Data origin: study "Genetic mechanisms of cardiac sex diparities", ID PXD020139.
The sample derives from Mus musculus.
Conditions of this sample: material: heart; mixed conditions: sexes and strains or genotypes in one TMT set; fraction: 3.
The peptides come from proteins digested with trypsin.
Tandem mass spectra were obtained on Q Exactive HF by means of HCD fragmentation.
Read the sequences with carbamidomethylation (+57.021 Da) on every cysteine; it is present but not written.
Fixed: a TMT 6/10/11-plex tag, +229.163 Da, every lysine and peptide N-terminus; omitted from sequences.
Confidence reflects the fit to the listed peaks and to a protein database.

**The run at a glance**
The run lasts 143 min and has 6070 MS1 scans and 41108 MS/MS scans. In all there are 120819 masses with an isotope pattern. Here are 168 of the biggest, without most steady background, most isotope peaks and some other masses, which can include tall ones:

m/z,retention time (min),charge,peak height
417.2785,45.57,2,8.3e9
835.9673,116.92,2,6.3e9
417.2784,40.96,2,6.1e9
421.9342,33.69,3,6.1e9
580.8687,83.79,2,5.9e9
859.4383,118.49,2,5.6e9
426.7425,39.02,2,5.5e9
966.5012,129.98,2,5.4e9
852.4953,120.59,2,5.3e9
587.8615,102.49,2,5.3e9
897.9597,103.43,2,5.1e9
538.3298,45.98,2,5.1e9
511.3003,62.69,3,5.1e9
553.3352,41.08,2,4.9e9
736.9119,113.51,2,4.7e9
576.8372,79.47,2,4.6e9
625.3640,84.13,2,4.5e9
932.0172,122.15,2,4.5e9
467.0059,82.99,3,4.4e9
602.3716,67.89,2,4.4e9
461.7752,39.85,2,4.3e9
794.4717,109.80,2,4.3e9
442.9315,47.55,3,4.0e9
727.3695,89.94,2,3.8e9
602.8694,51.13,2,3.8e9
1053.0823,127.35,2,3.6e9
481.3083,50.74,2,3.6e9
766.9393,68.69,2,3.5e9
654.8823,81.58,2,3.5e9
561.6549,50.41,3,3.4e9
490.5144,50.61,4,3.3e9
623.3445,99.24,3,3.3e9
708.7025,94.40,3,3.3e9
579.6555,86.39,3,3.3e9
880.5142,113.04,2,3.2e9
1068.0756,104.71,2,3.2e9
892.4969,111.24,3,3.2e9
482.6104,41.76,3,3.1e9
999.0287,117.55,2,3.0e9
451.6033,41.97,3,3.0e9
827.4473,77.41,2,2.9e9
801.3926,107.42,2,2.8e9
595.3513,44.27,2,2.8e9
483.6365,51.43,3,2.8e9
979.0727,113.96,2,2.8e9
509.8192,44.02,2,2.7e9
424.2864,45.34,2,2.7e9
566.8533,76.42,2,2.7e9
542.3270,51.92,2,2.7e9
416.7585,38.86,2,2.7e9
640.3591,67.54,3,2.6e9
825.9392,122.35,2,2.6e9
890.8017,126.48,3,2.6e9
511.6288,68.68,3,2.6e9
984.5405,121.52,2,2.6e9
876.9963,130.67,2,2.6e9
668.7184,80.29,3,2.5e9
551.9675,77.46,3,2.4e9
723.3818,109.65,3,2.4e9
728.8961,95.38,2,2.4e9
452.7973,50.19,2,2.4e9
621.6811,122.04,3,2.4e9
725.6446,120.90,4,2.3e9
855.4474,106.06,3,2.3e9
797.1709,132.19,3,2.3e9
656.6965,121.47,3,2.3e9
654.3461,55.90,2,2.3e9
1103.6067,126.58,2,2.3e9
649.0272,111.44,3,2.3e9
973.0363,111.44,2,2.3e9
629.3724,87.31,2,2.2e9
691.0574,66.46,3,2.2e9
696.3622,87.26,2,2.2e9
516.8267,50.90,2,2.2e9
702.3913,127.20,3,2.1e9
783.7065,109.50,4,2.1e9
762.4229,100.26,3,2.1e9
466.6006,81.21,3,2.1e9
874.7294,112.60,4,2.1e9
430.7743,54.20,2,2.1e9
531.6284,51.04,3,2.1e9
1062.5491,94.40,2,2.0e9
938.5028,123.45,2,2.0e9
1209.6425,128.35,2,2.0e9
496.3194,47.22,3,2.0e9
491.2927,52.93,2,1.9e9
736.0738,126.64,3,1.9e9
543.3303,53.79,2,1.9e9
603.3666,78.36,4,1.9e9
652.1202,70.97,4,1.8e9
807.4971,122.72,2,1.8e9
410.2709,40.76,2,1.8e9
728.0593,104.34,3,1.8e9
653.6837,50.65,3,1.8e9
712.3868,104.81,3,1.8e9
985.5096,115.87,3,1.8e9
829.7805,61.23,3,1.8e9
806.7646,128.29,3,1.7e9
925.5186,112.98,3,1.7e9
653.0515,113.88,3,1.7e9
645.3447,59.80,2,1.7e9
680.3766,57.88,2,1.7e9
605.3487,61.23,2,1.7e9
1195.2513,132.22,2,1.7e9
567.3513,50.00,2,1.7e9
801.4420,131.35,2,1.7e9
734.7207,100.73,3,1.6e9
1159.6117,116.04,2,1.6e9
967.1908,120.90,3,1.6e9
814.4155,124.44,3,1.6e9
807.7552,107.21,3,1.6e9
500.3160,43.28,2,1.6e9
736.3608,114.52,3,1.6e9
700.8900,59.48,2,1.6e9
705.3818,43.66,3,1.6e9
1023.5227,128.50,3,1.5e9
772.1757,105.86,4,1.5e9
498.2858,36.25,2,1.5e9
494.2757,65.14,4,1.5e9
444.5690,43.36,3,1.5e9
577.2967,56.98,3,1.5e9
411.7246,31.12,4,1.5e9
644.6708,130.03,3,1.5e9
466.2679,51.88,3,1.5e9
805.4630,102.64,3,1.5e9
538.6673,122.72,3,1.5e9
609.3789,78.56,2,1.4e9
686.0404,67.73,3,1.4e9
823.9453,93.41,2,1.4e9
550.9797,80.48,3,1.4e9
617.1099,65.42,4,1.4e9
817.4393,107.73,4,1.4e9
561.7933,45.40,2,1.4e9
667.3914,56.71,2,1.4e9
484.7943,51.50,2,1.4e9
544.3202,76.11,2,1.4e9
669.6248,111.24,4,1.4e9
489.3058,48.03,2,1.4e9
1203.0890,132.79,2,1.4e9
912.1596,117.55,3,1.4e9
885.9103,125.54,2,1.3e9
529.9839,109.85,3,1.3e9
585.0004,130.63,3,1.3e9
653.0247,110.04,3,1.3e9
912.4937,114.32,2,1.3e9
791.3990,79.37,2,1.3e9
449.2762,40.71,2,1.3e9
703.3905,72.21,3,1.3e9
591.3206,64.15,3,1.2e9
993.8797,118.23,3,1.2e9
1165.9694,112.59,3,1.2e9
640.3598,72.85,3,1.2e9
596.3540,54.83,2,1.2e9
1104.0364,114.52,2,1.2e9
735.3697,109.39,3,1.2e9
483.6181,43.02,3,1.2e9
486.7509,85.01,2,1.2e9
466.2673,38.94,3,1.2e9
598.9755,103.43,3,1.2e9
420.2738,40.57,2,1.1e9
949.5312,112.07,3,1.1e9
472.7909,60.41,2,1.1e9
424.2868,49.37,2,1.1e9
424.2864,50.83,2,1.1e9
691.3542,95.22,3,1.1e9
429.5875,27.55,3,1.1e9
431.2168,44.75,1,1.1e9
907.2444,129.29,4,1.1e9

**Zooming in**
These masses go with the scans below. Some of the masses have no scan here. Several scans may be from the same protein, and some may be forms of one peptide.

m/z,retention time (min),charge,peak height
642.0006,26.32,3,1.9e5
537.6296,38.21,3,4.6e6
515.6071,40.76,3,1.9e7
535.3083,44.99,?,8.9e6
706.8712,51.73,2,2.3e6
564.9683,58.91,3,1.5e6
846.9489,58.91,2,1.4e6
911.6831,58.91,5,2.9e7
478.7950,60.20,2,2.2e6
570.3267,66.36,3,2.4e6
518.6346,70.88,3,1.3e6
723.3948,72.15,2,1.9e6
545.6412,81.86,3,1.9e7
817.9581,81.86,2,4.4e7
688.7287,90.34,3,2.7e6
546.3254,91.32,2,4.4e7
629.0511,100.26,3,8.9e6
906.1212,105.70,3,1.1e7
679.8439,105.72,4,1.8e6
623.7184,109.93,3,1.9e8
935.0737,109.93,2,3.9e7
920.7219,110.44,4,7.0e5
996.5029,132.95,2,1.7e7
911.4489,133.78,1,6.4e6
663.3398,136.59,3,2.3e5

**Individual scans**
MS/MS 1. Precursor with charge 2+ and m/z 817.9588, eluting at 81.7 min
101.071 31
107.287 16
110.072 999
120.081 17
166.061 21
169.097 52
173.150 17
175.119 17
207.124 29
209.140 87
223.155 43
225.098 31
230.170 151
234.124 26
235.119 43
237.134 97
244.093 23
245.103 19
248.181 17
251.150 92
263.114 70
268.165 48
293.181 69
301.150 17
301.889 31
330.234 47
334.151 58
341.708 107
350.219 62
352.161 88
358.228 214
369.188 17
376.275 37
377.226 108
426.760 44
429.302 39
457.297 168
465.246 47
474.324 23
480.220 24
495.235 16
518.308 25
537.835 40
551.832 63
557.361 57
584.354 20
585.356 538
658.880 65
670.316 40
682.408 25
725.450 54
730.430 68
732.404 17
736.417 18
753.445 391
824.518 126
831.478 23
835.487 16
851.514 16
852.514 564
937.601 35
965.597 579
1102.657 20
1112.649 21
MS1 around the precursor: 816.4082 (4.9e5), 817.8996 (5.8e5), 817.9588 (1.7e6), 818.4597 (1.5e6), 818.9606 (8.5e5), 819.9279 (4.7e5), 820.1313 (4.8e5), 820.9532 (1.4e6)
Putative peptide: QVQPAVLHVDQTA, confident
What each peak is: [(101.071, "immonium Q"), (110.072, "immonium H"), (169.097, "PA internal"), (209.140, "HV-28 internal"), (223.155, "LH-28 internal"), (230.170, "cleaved tag"), (237.134, "HV internal"), (244.093, "DQ internal"), (251.150, "LH internal"), (268.165, "PAV internal"), (301.150, "y3-18"), (330.234, "a1"), (350.219, "VLH internal"), (352.161, "HVD internal"), (358.228, "b1"), (429.302, "a2"), (457.297, "b2"), (465.246, "LHVD internal"), (480.220, "HVDQ internal"), (518.308, "PAVLH internal"), (551.832, "b8^2+"), (557.361, "a3"), (585.356, "b3"), (658.880, "b10^2+"), (670.316, "y6"), (682.408, "b4"), (725.450, "a5"), (736.417, "b5-17"), (753.445, "b5"), (824.518, "a6"), (835.487, "b6-17"), (852.514, "b6"), (937.601, "a7"), (965.597, "b7"), (1102.657, "b8")]

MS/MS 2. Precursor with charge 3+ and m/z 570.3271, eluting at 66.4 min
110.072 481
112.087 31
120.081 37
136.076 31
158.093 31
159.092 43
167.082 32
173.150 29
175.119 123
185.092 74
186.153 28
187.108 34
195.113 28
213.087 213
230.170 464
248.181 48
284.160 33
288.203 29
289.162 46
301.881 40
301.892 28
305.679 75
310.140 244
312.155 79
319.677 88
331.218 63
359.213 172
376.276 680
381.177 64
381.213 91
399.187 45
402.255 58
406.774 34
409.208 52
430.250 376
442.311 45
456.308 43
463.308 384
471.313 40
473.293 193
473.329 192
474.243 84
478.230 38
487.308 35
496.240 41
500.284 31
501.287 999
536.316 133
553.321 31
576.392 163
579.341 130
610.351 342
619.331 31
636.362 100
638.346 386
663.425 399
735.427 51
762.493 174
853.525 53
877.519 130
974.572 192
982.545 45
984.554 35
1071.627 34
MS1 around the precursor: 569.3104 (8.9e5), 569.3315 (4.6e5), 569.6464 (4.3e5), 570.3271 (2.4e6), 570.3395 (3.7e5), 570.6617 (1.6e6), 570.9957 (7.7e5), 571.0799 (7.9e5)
Putative peptide: EAAHPPDVSISK, confident
What each peak is: [(110.072, "immonium H"), (185.092, "PD-28 internal"), (187.108, "VS internal"), (195.113, "PP internal"), (213.087, "PD internal"), (230.170, "cleaved tag"), (310.140, "PPD internal"), (312.155, "PDV internal"), (319.677, "b4^2+"), (331.218, "a1"), (359.213, "b1"), (376.276, "y1"), (399.187, "PDVS internal"), (402.255, "a2"), (409.208, "PPDV internal"), (430.250, "b2"), (463.308, "y2"), (473.293, "a3"), (474.243, "b7^2+"), (496.240, "PPDVS internal"), (501.287, "b3"), (536.316, "y8^2+"), (576.392, "y3"), (610.351, "a4"), (638.346, "b4"), (663.425, "y4"), (762.493, "y5"), (877.519, "y6"), (974.572, "y7"), (1071.627, "y8")]

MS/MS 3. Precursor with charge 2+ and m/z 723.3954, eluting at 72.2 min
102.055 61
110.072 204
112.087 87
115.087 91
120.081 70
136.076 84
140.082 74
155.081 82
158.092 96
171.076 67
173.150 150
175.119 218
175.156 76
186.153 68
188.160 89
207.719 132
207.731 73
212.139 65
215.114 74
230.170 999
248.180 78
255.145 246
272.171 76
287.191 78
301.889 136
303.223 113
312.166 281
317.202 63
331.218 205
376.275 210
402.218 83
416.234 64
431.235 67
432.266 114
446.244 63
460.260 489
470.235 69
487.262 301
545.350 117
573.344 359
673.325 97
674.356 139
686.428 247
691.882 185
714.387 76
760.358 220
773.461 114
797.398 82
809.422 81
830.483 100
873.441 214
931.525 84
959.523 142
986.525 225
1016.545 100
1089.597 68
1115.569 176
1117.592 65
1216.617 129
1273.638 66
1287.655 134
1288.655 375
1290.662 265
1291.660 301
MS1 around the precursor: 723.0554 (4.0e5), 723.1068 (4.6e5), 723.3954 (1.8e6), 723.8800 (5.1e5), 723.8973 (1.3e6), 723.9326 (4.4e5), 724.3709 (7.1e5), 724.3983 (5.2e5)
Putative peptide: TELLSGEGTGPR, confident
What each peak is: [(102.055, "immonium E"), (112.087, "immonium R-17"), (155.081, "GP internal"), (158.092, "y1-17"), (175.119, "y1"), (230.170, "cleaved tag"), (255.145, "y2-17"), (272.171, "y2"), (303.223, "a1"), (312.166, "y3-17"), (331.218, "b1"), (432.266, "a2"), (460.260, "b2"), (470.235, "y5-17"), (487.262, "y5"), (545.350, "a3"), (573.344, "b3"), (673.325, "y7"), (686.428, "b4"), (714.387, "precursor-18^2+"), (760.358, "y8"), (773.461, "b5"), (830.483, "b6"), (873.441, "y9"), (931.525, "a7"), (959.523, "b7"), (986.525, "y10"), (1016.545, "b8"), (1089.597, "a9"), (1115.569, "y11"), (1117.592, "b9")]

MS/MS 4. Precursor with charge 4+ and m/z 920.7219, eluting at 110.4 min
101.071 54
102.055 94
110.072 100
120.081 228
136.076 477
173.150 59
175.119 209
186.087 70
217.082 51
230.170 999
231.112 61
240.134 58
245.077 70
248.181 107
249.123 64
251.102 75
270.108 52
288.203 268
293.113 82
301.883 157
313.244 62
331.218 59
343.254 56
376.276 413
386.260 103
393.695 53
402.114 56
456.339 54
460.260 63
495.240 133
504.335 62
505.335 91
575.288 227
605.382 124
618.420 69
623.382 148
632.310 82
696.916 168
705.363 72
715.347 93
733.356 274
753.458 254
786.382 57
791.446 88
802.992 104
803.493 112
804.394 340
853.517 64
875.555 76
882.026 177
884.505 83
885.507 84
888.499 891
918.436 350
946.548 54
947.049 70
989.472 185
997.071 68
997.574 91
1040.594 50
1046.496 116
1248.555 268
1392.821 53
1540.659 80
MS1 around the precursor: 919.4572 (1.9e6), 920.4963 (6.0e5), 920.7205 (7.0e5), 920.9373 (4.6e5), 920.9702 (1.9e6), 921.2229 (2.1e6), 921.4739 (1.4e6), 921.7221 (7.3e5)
Putative peptide: TEDGTANAGSDYEFTEGTVIFKPGETQK, confident
What each peak is: [(101.071, "immonium Q"), (102.055, "immonium E"), (120.081, "immonium F"), (136.076, "immonium Y"), (186.087, "AN internal"), (217.082, "ED-28 internal"), (230.170, "cleaved tag"), (231.112, "FT-18 internal"), (245.077, "ED internal"), (249.123, "FT internal"), (293.113, "YE internal"), (331.218, "b1"), (376.276, "y1"), (460.260, "b2"), (504.335, "y2"), (505.335, "FK internal"), (575.288, "b3"), (605.382, "y3"), (618.420, "IFK internal"), (623.382, "y7^2+"), (632.310, "b4"), (696.916, "y8^2+"), (705.363, "a5"), (715.347, "b5-18"), (733.356, "b5"), (753.458, "y9^2+"), (786.382, "b6-18"), (791.446, "y5"), (802.992, "y10^2+"), (803.493, "y10^2+ iso1"), (804.394, "b6"), (853.517, "y11^2+"), (882.026, "y12^2+"), (888.499, "y6"), (918.436, "b7"), (946.548, "y13^2+"), (947.049, "y13^2+ iso1"), (989.472, "b8"), (997.071, "y14^2+"), (997.574, "y14^2+ iso1"), (1046.496, "b9"), (1248.555, "b11"), (1392.821, "y8"), (1540.659, "b13")]

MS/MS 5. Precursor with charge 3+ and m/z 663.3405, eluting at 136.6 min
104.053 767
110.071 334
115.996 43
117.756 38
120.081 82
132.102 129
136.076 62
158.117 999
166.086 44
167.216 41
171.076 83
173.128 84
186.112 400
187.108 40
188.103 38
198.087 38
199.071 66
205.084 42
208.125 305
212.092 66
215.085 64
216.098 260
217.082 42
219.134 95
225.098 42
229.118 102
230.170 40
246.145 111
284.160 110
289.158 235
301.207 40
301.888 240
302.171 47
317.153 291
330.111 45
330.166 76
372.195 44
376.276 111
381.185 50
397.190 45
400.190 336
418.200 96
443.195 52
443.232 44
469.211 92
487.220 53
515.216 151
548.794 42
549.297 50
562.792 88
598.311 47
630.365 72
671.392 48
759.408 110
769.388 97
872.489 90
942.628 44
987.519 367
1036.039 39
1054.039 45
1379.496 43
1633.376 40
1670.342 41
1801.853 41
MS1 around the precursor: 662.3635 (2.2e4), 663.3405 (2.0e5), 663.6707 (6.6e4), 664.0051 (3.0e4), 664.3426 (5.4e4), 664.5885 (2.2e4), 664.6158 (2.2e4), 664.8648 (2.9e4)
Putative peptide: no confident match

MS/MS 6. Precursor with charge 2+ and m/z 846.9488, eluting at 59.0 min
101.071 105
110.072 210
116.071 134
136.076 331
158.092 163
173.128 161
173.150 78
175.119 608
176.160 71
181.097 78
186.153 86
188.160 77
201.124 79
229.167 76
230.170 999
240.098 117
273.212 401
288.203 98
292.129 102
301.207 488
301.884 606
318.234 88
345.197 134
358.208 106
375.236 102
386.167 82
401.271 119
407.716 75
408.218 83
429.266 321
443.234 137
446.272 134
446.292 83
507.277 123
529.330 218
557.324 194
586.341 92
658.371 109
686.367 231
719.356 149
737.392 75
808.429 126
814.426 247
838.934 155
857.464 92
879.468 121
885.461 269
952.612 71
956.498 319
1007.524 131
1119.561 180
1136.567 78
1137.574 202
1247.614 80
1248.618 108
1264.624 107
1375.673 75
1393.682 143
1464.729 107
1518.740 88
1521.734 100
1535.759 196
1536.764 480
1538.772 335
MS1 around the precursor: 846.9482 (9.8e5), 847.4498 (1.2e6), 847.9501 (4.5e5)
Putative peptide: AQQEQAAYQASLR, confident
What each peak is: [(101.071, "immonium Q"), (136.076, "immonium Y"), (158.092, "y1-17"), (173.128, "SL-28 internal"), (175.119, "y1"), (201.124, "SL internal"), (230.170, "cleaved tag"), (273.212, "a1"), (288.203, "y2"), (292.129, "YQ internal"), (301.207, "b1"), (358.208, "y3-17"), (375.236, "y3"), (386.167, "QQE internal"), (401.271, "a2"), (429.266, "b2"), (446.272, "y4"), (529.330, "a3"), (557.324, "b3"), (658.371, "a4"), (686.367, "b4"), (737.392, "y6"), (808.429, "y7"), (814.426, "b5"), (857.464, "a6"), (879.468, "y8"), (885.461, "b6"), (956.498, "b7"), (1007.524, "y9"), (1119.561, "b8"), (1136.567, "y10"), (1247.614, "b9"), (1248.618, "b9 iso1"), (1264.624, "y11")]

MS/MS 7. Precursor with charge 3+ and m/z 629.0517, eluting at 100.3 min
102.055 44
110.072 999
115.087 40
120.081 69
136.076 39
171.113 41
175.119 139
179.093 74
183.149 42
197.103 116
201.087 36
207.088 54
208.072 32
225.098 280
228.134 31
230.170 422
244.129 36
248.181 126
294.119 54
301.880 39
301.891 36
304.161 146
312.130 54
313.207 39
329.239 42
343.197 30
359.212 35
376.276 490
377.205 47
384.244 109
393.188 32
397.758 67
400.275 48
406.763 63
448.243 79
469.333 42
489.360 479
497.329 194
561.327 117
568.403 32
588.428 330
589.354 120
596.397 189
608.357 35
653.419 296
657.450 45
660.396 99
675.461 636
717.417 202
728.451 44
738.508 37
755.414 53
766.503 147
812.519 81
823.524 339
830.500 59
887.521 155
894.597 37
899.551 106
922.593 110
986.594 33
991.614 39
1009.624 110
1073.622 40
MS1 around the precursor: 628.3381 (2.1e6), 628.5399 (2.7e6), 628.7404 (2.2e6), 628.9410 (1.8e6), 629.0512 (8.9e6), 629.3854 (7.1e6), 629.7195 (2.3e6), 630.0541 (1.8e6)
Putative peptide: M(ox)ALVGLGVSHSVLK, confident
What each peak is: [(110.072, "immonium H"), (171.113, "GL internal"), (197.103, "SH-28 internal"), (207.088, "SH-18 internal"), (225.098, "SH internal"), (228.134, "GLG internal"), (230.170, "cleaved tag"), (244.129, "GVS internal"), (294.119, "SHS-18 internal"), (312.130, "SHS internal"), (376.276, "y1"), (377.205, "b1"), (384.244, "b2-64"), (397.758, "y5-18^2+"), (406.763, "y5^2+"), (448.243, "b2"), (489.360, "y2"), (497.329, "b3-64"), (561.327, "b3"), (588.428, "y3"), (596.397, "b4-64"), (653.419, "b5-64"), (657.450, "y4-18"), (660.396, "b4"), (675.461, "y4"), (717.417, "b5"), (766.503, "b6-64"), (812.519, "y5"), (823.524, "b7-64"), (830.500, "b6"), (887.521, "b7"), (899.551, "y6"), (922.593, "b8-64"), (986.594, "b8"), (1009.624, "b9-64"), (1073.622, "b9")]

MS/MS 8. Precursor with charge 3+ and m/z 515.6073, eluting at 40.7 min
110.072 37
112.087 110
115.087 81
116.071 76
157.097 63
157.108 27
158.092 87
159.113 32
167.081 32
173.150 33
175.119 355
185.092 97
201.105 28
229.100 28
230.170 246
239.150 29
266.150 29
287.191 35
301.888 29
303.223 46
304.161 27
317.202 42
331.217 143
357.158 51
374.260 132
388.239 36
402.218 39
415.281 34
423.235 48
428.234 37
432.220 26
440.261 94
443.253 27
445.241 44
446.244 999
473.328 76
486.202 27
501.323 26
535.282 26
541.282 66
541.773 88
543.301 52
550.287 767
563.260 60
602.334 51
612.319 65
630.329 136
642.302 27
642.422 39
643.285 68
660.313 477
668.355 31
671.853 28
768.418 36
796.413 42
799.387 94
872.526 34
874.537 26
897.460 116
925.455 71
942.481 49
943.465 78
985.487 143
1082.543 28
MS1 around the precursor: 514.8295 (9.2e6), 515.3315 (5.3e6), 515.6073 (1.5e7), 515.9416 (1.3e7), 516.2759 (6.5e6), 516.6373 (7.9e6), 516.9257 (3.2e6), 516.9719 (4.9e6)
Putative peptide: TDPSVRPMQER, confident
What each peak is: [(112.087, "immonium R-17"), (157.097, "PS-28 internal"), (157.108, "y1-18"), (158.092, "y1-17"), (167.081, "PS-18 internal"), (175.119, "y1"), (185.092, "PS internal"), (201.105, "PM-28 internal"), (229.100, "PM internal"), (230.170, "cleaved tag"), (303.223, "a1"), (304.161, "y2"), (331.217, "b1"), (357.158, "PMQ internal"), (428.234, "b2-18"), (432.220, "y3"), (440.261, "PSVR internal"), (443.253, "b6^2+"), (446.244, "b2"), (486.202, "PMQE internal"), (541.282, "y9-18^2+"), (541.773, "y9-17^2+"), (543.301, "b3"), (550.287, "y9^2+"), (563.260, "y4"), (602.334, "a4"), (612.319, "b4-18"), (630.329, "b4"), (642.302, "y5-18"), (643.285, "y5-17"), (660.313, "y5"), (668.355, "PSVRPM internal"), (799.387, "y6-17"), (985.487, "y8-17"), (1082.543, "y9-17")]

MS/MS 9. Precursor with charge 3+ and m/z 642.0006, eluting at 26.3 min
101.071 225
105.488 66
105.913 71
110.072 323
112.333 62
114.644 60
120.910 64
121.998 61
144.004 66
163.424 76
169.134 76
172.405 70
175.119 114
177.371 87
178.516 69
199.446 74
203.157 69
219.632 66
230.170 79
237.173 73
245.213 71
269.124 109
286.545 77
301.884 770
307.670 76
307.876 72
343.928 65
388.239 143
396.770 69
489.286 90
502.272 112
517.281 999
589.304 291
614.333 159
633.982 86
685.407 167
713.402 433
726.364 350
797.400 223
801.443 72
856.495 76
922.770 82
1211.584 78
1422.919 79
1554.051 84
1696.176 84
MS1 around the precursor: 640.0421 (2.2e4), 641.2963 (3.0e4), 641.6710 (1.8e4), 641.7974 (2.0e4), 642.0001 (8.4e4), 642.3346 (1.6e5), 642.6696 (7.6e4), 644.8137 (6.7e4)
Putative peptide: TGEPVQGTQAHSQQAR, confident
What each peak is: [(101.071, "immonium Q"), (110.072, "immonium H"), (175.119, "y1"), (230.170, "cleaved tag"), (388.239, "b2"), (489.286, "a3"), (502.272, "y4"), (517.281, "b3"), (589.304, "y5"), (614.333, "b4"), (685.407, "a5"), (713.402, "b5"), (726.364, "y6"), (797.400, "y7"), (1211.584, "y11")]

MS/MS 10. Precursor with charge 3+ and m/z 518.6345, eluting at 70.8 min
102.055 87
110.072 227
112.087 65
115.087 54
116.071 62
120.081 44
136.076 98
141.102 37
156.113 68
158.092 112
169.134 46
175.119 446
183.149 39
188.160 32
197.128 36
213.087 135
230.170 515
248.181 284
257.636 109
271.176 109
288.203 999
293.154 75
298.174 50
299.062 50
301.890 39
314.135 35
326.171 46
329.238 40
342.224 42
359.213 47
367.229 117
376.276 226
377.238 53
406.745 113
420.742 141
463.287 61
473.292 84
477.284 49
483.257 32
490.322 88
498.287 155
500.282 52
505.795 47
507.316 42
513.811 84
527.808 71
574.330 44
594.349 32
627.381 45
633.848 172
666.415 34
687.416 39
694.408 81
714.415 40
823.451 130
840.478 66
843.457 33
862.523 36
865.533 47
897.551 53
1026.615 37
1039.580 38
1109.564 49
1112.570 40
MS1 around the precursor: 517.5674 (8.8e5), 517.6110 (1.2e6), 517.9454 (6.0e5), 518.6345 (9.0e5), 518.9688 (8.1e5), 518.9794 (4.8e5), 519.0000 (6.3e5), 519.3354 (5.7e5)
Putative peptide: ERPVELTPDLR, confident
What each peak is: [(102.055, "immonium E"), (112.087, "immonium R-17"), (158.092, "y1-17"), (169.134, "PV-28 internal"), (175.119, "y1"), (197.128, "PV internal"), (213.087, "PD internal"), (230.170, "cleaved tag"), (271.176, "y2-17"), (288.203, "y2"), (298.174, "b3-17^2+"), (314.135, "TPD internal"), (326.171, "PVE internal"), (359.213, "b1"), (420.742, "b5^2+"), (477.284, "b6^2+"), (483.257, "y4-17"), (498.287, "b2-17"), (500.282, "y4"), (527.808, "b7^2+"), (633.848, "b9^2+"), (694.408, "b4-17"), (714.415, "y6"), (823.451, "b5-17"), (840.478, "b5"), (843.457, "y7"), (1039.580, "y9")]

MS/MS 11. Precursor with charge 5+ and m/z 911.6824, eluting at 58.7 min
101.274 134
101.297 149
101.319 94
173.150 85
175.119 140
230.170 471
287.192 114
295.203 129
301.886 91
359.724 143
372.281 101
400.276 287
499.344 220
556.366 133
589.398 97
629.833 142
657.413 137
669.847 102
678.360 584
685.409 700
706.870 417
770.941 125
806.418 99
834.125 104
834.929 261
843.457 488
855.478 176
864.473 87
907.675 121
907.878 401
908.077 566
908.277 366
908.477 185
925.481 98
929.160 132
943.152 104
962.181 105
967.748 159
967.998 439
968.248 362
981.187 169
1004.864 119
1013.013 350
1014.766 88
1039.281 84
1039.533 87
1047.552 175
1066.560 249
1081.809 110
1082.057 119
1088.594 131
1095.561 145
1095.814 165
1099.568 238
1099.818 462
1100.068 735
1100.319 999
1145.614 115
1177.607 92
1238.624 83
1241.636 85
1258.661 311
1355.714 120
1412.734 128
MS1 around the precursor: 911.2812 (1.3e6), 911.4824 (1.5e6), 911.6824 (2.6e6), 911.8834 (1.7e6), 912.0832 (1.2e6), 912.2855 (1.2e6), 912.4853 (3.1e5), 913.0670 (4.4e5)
Putative peptide: not identified

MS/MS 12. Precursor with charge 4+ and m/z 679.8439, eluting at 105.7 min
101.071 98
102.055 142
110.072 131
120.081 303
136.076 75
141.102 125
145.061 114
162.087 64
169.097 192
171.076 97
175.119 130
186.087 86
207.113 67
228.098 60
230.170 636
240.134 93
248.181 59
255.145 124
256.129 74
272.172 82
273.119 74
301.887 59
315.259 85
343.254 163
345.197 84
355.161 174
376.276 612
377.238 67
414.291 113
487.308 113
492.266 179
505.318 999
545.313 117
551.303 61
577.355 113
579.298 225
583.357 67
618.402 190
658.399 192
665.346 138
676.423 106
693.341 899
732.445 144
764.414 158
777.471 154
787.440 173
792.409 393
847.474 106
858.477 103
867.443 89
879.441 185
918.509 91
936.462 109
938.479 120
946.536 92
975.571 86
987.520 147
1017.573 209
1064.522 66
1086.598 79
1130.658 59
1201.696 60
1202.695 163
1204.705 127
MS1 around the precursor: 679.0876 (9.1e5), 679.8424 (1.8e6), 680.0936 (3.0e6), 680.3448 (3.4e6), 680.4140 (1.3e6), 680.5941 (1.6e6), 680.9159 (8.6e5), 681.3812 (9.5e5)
Putative peptide: FDSNVSGQSSFGTSPAADNIEK, confident
What each peak is: [(101.071, "immonium Q"), (102.055, "immonium E"), (120.081, "immonium F"), (141.102, "PA-28 internal"), (145.061, "SG internal"), (169.097, "PA internal"), (186.087, "GQ internal"), (230.170, "cleaved tag"), (240.134, "PAA internal"), (256.129, "SPA internal"), (273.119, "SGQ internal"), (355.161, "PAAD internal"), (376.276, "y1"), (377.238, "b1"), (487.308, "y2-18"), (492.266, "b2"), (505.318, "y2"), (551.303, "a3"), (579.298, "b3"), (618.402, "y3"), (665.346, "a4"), (693.341, "b4"), (732.445, "y4"), (764.414, "a5"), (792.409, "b5"), (847.474, "y5"), (879.441, "b6"), (918.509, "y6"), (936.462, "b7"), (1064.522, "b8"), (1086.598, "y8")]
Probably mixed in: LAYVTPTIPR (2+), giving y1 175.119, y2 272.172, b2 414.291, b3 577.355, y5 583.357, b4 676.423, b5 777.471, y8 946.536, b7 975.571, y9 1017.573

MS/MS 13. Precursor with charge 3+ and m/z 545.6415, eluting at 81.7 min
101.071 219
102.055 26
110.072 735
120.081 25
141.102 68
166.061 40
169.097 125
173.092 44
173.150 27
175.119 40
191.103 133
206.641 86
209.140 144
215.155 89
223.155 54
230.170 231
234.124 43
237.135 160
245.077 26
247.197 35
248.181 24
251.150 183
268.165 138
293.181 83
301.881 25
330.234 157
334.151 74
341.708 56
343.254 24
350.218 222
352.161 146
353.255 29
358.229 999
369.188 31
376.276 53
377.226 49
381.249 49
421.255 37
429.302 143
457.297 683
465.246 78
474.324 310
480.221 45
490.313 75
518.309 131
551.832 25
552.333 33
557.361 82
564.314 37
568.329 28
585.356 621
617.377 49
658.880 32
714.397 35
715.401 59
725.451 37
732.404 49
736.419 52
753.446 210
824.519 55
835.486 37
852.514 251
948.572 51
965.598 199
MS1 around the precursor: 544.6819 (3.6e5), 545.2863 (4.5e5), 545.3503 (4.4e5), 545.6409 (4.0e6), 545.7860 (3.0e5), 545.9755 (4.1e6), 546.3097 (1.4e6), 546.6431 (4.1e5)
Same neutral mass as scan 1, in a different charge state and at about the same time. Recurring here: that scan's b1, b2, b3, b5, b6, b7, b8^2+ and b10^2+.
Putative peptide: QVQPAVLHVDQTA, confident
What each peak is: [(101.071, "immonium Q"), (110.072, "immonium H"), (141.102, "PA-28 internal"), (169.097, "PA internal"), (173.092, "y2-18"), (191.103, "y2"), (209.140, "HV-28 internal"), (223.155, "LH-28 internal"), (230.170, "cleaved tag"), (237.135, "HV internal"), (251.150, "LH internal"), (268.165, "PAV internal"), (330.234, "a1"), (350.218, "VLH internal"), (352.161, "HVD internal"), (358.229, "b1"), (381.249, "PAVL internal"), (421.255, "AVLH internal"), (429.302, "a2"), (457.297, "b2"), (465.246, "LHVD internal"), (480.221, "HVDQ internal"), (518.309, "PAVLH internal"), (551.832, "b8^2+"), (552.333, "b8^2+ iso1"), (557.361, "a3"), (568.329, "b3-17"), (585.356, "b3"), (617.377, "PAVLHV internal"), (658.880, "b10^2+"), (714.397, "b11-17^2+"), (725.451, "a5"), (736.419, "b5-17"), (753.446, "b5"), (824.519, "a6"), (835.486, "b6-17"), (852.514, "b6"), (948.572, "b7-17"), (965.598, "b7")]

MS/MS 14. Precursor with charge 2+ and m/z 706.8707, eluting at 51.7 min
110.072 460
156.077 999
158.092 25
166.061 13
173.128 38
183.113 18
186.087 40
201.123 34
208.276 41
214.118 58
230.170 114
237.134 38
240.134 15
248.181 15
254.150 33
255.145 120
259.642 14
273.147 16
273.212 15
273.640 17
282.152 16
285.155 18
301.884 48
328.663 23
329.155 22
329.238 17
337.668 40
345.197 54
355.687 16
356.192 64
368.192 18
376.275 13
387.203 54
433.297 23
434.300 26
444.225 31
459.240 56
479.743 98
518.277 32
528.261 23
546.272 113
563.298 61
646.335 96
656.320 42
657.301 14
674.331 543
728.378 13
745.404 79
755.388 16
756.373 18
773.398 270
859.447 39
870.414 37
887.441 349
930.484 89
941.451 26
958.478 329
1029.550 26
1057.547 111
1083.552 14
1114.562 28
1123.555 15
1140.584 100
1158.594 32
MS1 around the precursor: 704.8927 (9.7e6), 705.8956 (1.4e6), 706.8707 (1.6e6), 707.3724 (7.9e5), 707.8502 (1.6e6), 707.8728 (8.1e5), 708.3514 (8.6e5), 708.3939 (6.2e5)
Putative peptide: DNSQVNAVTVH, confident
What each peak is: [(110.072, "immonium H"), (156.077, "y1"), (158.092, "NA-28 internal"), (173.128, "VT-28 internal"), (183.113, "VT-18 internal"), (186.087, "NA internal"), (201.123, "VT internal"), (214.118, "VN internal"), (230.170, "cleaved tag"), (237.134, "y2-18"), (255.145, "y2"), (285.155, "VNA internal"), (345.197, "b1"), (356.192, "y3"), (459.240, "b2"), (518.277, "a3"), (528.261, "b3-18"), (546.272, "b3"), (646.335, "a4"), (656.320, "b4-18"), (657.301, "b4-17"), (674.331, "b4"), (745.404, "a5"), (755.388, "b5-18"), (756.373, "b5-17"), (773.398, "b5"), (859.447, "a6"), (870.414, "b6-17"), (887.441, "b6"), (930.484, "a7"), (941.451, "b7-17"), (958.478, "b7"), (1029.550, "a8"), (1057.547, "b8"), (1140.584, "b9-18"), (1158.594, "b9")]

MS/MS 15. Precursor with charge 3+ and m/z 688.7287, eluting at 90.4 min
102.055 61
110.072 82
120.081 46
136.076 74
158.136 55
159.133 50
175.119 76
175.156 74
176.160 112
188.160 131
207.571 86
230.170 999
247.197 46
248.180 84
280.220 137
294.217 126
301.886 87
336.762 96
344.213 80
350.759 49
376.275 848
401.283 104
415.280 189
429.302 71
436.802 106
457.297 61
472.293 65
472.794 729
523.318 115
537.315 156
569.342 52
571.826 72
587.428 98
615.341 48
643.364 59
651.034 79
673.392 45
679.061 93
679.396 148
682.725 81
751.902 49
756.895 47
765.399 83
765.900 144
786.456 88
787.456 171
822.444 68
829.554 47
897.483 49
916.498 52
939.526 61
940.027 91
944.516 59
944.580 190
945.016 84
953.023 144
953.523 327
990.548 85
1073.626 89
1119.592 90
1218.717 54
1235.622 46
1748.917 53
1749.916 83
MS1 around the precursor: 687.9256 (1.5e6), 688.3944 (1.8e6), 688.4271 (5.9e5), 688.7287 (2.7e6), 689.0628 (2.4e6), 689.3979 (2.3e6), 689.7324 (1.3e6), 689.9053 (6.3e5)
Putative peptide: unidentified

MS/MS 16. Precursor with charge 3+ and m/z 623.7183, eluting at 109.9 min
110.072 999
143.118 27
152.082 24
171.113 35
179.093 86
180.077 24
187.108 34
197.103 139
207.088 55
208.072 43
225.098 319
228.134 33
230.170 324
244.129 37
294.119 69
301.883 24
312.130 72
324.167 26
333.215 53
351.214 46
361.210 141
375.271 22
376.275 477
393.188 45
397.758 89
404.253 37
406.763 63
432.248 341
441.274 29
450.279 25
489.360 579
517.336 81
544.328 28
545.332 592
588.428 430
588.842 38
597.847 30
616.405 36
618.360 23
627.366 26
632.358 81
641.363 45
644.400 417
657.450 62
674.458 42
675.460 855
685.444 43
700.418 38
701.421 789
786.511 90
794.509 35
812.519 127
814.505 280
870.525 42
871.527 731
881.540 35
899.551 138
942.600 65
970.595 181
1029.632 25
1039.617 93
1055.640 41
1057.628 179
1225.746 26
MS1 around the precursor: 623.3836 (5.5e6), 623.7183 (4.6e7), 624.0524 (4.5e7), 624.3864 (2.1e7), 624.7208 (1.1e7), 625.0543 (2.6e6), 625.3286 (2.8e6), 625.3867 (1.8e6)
Relative to scan 7, the neutral mass is about 16.00 Da lighter. The peaks in common include that scan's y1, y2, y3, y4, y5, y5^2+ and y6. Moved by the same mass: scan 7's b1 to 361.210, b2 to 432.248, b3 to 545.332, b4 to 644.400, b5 to 701.421.
Putative peptide: MALVGLGVSHSVLK, confident
What each peak is: [(110.072, "immonium H"), (143.118, "GL-28 internal"), (171.113, "GL internal"), (187.108, "VS internal"), (197.103, "SH-28 internal"), (207.088, "SH-18 internal"), (225.098, "SH internal"), (228.134, "GLG internal"), (230.170, "cleaved tag"), (244.129, "GVS internal"), (294.119, "SHS-18 internal"), (312.130, "SHS internal"), (324.167, "VSH internal"), (333.215, "a1"), (361.210, "b1"), (376.275, "y1"), (397.758, "y5-18^2+"), (404.253, "a2"), (406.763, "y5^2+"), (432.248, "b2"), (441.274, "y6-18^2+"), (450.279, "y6^2+"), (489.360, "y2"), (517.336, "a3"), (545.332, "b3"), (588.428, "y3"), (588.842, "b10-18^2+"), (597.847, "b10^2+"), (616.405, "a4"), (632.358, "b11-18^2+"), (641.363, "b11^2+"), (644.400, "b4"), (657.450, "y4-18"), (675.460, "y4"), (701.421, "b5"), (786.511, "a6"), (794.509, "y5-18"), (812.519, "y5"), (814.505, "b6"), (871.527, "b7"), (881.540, "y6-18"), (899.551, "y6"), (942.600, "a8"), (970.595, "b8"), (1029.632, "a9"), (1039.617, "b9-18"), (1055.640, "y8"), (1057.628, "b9"), (1225.746, "y10")]

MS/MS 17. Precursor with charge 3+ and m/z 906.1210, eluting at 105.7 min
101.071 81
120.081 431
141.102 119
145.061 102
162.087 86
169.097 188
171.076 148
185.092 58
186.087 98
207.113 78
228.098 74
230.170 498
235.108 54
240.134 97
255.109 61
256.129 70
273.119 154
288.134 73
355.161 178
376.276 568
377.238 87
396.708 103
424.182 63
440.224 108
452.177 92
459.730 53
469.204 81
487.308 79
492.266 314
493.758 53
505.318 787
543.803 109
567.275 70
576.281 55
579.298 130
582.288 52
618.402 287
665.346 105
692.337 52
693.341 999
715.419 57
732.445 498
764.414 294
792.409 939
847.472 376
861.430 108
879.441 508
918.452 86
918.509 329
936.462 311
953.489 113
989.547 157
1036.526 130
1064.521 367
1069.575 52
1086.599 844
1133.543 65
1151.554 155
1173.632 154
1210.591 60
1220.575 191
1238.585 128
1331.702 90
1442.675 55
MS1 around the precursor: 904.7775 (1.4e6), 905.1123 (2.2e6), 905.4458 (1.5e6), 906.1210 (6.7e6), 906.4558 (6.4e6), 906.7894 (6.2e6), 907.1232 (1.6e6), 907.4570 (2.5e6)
The same neutral mass as scan 12, at another charge and at about the same time. Shared peaks include that scan's b8, y1, y2, y3, y4, y5, y6 and y8.
Putative peptide: FDSNVSGQSSFGTSPAADNIEK, confident
What each peak is: [(101.071, "immonium Q"), (120.081, "immonium F"), (141.102, "PA-28 internal"), (145.061, "SG internal"), (169.097, "PA internal"), (185.092, "SP internal"), (186.087, "GQ internal"), (207.113, "SF-28 internal"), (230.170, "cleaved tag"), (235.108, "SF internal"), (240.134, "PAA internal"), (255.109, "SGQ-18 internal"), (256.129, "SPA internal"), (273.119, "SGQ internal"), (355.161, "PAAD internal"), (376.276, "y1"), (377.238, "b1"), (469.204, "PAADN internal"), (487.308, "y2-18"), (492.266, "b2"), (505.318, "y2"), (543.803, "y8^2+"), (579.298, "b3"), (582.288, "PAADNI internal"), (618.402, "y3"), (665.346, "a4"), (693.341, "b4"), (715.419, "y4-17"), (732.445, "y4"), (764.414, "a5"), (792.409, "b5"), (847.472, "y5"), (861.430, "b6-18"), (879.441, "b6"), (918.452, "b7-18"), (918.509, "y6"), (936.462, "b7"), (989.547, "y7"), (1036.526, "a8"), (1064.521, "b8"), (1069.575, "y8-17"), (1086.599, "y8"), (1133.543, "b9-18"), (1151.554, "b9"), (1173.632, "y9"), (1210.591, "a10"), (1220.575, "b10-18"), (1238.585, "b10"), (1331.702, "y11"), (1442.675, "b12")]

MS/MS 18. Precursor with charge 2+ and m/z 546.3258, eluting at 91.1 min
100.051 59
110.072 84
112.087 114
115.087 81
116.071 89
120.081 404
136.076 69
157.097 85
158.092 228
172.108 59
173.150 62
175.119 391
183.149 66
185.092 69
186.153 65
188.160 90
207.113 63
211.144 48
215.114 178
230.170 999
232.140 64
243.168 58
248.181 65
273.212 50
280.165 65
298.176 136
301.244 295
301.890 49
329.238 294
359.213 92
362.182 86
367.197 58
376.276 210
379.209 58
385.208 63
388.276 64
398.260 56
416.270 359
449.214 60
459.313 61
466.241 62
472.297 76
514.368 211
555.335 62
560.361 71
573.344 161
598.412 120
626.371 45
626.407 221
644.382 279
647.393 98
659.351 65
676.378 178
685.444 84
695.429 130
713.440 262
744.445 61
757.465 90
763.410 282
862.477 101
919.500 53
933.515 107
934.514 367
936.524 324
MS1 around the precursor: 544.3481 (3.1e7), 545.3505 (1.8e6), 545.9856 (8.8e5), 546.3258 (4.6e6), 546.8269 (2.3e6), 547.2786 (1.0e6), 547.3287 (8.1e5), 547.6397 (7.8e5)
Putative peptide: VSPLSFGR, confident
What each peak is: [(112.087, "immonium R-17"), (120.081, "immonium F"), (157.097, "SP-28 internal"), (158.092, "y1-17"), (175.119, "y1"), (183.149, "PL-28 internal"), (185.092, "SP internal"), (211.144, "PL internal"), (215.114, "y2-17"), (230.170, "cleaved tag"), (232.140, "y2"), (280.165, "SPL-18 internal"), (298.176, "SPL internal"), (301.244, "a1"), (329.238, "b1"), (362.182, "y3-17"), (379.209, "y3"), (385.208, "SPLS internal"), (388.276, "a2"), (398.260, "b2-18"), (416.270, "b2"), (449.214, "y4-17"), (466.241, "y4"), (598.412, "a4"), (626.407, "b4"), (659.351, "y6-17"), (676.378, "y6"), (685.444, "a5"), (695.429, "b5-18"), (713.440, "b5"), (763.410, "y7")]

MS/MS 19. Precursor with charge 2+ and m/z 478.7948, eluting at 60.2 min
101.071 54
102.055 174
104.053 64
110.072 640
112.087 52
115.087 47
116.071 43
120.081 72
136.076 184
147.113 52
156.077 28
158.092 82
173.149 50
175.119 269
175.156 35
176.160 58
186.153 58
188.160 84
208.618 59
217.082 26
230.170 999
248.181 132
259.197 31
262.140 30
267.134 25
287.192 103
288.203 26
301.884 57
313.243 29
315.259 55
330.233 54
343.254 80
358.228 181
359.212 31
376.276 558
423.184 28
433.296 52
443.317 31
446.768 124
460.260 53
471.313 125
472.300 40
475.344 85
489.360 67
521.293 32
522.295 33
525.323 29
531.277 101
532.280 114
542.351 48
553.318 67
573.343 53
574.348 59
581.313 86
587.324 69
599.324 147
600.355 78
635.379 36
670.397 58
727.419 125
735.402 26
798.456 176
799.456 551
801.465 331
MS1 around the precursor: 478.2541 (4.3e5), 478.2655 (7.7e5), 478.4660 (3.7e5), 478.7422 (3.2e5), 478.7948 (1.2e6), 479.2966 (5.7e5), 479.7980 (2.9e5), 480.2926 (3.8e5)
Putative peptide: no reliable match

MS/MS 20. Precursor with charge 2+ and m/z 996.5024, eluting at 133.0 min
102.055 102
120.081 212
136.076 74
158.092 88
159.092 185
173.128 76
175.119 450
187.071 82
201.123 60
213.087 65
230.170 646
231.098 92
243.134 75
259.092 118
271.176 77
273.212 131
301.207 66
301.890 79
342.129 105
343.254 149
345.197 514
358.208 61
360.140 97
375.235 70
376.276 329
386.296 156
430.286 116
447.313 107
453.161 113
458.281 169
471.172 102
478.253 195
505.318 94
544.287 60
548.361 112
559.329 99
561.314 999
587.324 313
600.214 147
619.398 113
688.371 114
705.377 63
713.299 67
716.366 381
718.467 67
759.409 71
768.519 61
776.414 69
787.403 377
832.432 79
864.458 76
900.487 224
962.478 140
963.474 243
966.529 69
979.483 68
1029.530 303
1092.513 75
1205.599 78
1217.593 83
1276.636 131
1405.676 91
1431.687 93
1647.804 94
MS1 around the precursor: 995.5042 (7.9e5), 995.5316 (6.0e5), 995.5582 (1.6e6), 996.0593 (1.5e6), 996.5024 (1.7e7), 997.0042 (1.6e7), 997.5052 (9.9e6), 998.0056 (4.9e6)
Putative peptide: DLEEALEMGVDWSLR, confident
What each peak is: [(102.055, "immonium E"), (158.092, "y1-17"), (159.092, "immonium W"), (173.128, "SL-28 internal"), (175.119, "y1"), (201.123, "SL internal"), (230.170, "cleaved tag"), (231.098, "EE-28 internal"), (243.134, "LE internal"), (259.092, "EE internal"), (271.176, "y2-17"), (345.197, "b1"), (358.208, "y3-17"), (375.235, "y3"), (430.286, "a2"), (458.281, "b2"), (544.287, "y4-17"), (559.329, "a3"), (561.314, "y4"), (587.324, "b3"), (688.371, "a4"), (716.366, "b4"), (759.409, "a5"), (787.403, "b5"), (832.432, "y7"), (900.487, "b6"), (963.474, "y8"), (1029.530, "b7"), (1092.513, "y9"), (1205.599, "y10"), (1217.593, "b9"), (1276.636, "y11"), (1405.676, "y12"), (1431.687, "b11"), (1647.804, "y14")]

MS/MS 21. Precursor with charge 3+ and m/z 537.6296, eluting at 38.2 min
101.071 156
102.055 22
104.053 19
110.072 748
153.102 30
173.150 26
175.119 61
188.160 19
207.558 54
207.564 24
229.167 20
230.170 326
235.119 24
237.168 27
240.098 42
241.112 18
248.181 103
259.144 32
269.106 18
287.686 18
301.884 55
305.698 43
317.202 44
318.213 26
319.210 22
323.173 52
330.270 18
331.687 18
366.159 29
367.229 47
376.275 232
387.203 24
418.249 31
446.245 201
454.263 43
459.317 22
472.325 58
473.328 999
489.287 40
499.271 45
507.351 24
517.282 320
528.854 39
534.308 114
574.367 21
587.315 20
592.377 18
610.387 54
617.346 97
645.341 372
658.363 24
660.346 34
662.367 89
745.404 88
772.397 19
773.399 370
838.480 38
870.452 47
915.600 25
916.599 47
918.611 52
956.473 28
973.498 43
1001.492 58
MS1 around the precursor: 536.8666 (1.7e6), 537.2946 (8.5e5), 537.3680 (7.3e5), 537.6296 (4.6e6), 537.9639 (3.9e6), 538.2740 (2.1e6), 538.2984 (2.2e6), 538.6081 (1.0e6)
Putative peptide: SEAQQPMHPK, confident
What each peak is: [(101.071, "immonium Q"), (102.055, "immonium E"), (104.053, "immonium M"), (110.072, "immonium H"), (230.170, "cleaved tag"), (235.119, "HP internal"), (237.168, "y2^2+"), (241.112, "MH-28 internal"), (269.106, "MH internal"), (305.698, "y3^2+"), (317.202, "b1"), (366.159, "PMH internal"), (376.275, "y1"), (418.249, "a2"), (446.245, "b2"), (473.328, "y2"), (489.287, "a3"), (499.271, "b3-18"), (517.282, "b3"), (592.377, "y3-18"), (610.387, "y3"), (617.346, "a4"), (645.341, "b4"), (745.404, "a5"), (773.399, "b5"), (838.480, "y5"), (870.452, "b6"), (973.498, "a7"), (1001.492, "b7")]

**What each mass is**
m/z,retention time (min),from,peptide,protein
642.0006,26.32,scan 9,TGEPVQGTQAHSQQAR,Tacc2
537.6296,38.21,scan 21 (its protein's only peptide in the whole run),SEAQQPMHPK,Lima1 (rests on one peptide)
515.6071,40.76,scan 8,TDPSVRPMQER,Ociad1
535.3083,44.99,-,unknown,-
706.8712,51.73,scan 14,DNSQVNAVTVH,Cavin2
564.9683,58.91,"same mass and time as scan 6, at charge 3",AQQEQAAYQASLR,Tacc2
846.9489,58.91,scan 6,AQQEQAAYQASLR,Tacc2
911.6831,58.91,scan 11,unknown,-
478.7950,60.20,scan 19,unknown,-
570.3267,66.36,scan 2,EAAHPPDVSISK,Tacc2
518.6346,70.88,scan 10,ERPVELTPDLR,Tacc2
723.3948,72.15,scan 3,TELLSGEGTGPR,Tacc2
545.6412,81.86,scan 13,QVQPAVLHVDQTA,Cavin2
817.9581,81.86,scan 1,QVQPAVLHVDQTA,Cavin2
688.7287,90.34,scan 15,unknown,-
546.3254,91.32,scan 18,VSPLSFGR,Cavin2
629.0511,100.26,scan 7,M(ox)ALVGLGVSHSVLK,Uqcrc2
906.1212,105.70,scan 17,FDSNVSGQSSFGTSPAADNIEK,Ociad1
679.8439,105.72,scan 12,FDSNVSGQSSFGTSPAADNIEK,Ociad1
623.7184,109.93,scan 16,MALVGLGVSHSVLK,Uqcrc2
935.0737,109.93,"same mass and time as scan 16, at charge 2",MALVGLGVSHSVLK,Uqcrc2
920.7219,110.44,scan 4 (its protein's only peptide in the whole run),TEDGTANAGSDYEFTEGTVIFKPGETQK,Sodium/calcium exchanger 1 (Q9ET74) (rests on one peptide)
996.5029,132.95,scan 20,DLEEALEMGVDWSLR,Rtcb
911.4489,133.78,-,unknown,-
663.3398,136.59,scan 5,unknown,-

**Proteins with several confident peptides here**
- Scans 1, 13, 14 and 18: 3 peptides of Caveolae-associated protein 2 (Cavin2, Q63918). These scans cover residues 49-59, 292-299 and 406-418 of its 418 residues.
- Scans 2, 3, 6, 9 and 10: 5 peptides of Transforming, acidic coiled-coil containing protein 2 (Tacc2, E9Q8T1). These scans cover residues 201-212, 1315-1325, 1462-1477, 2642-2653 and 2830-2842 of its 2879 residues.
- Scans 8, 12 and 17: 2 peptides of OCIA domain-containing protein 1 (Ociad1, Q9CRD0). These scans cover residues 134-155 and 220-230 of its 247 residues.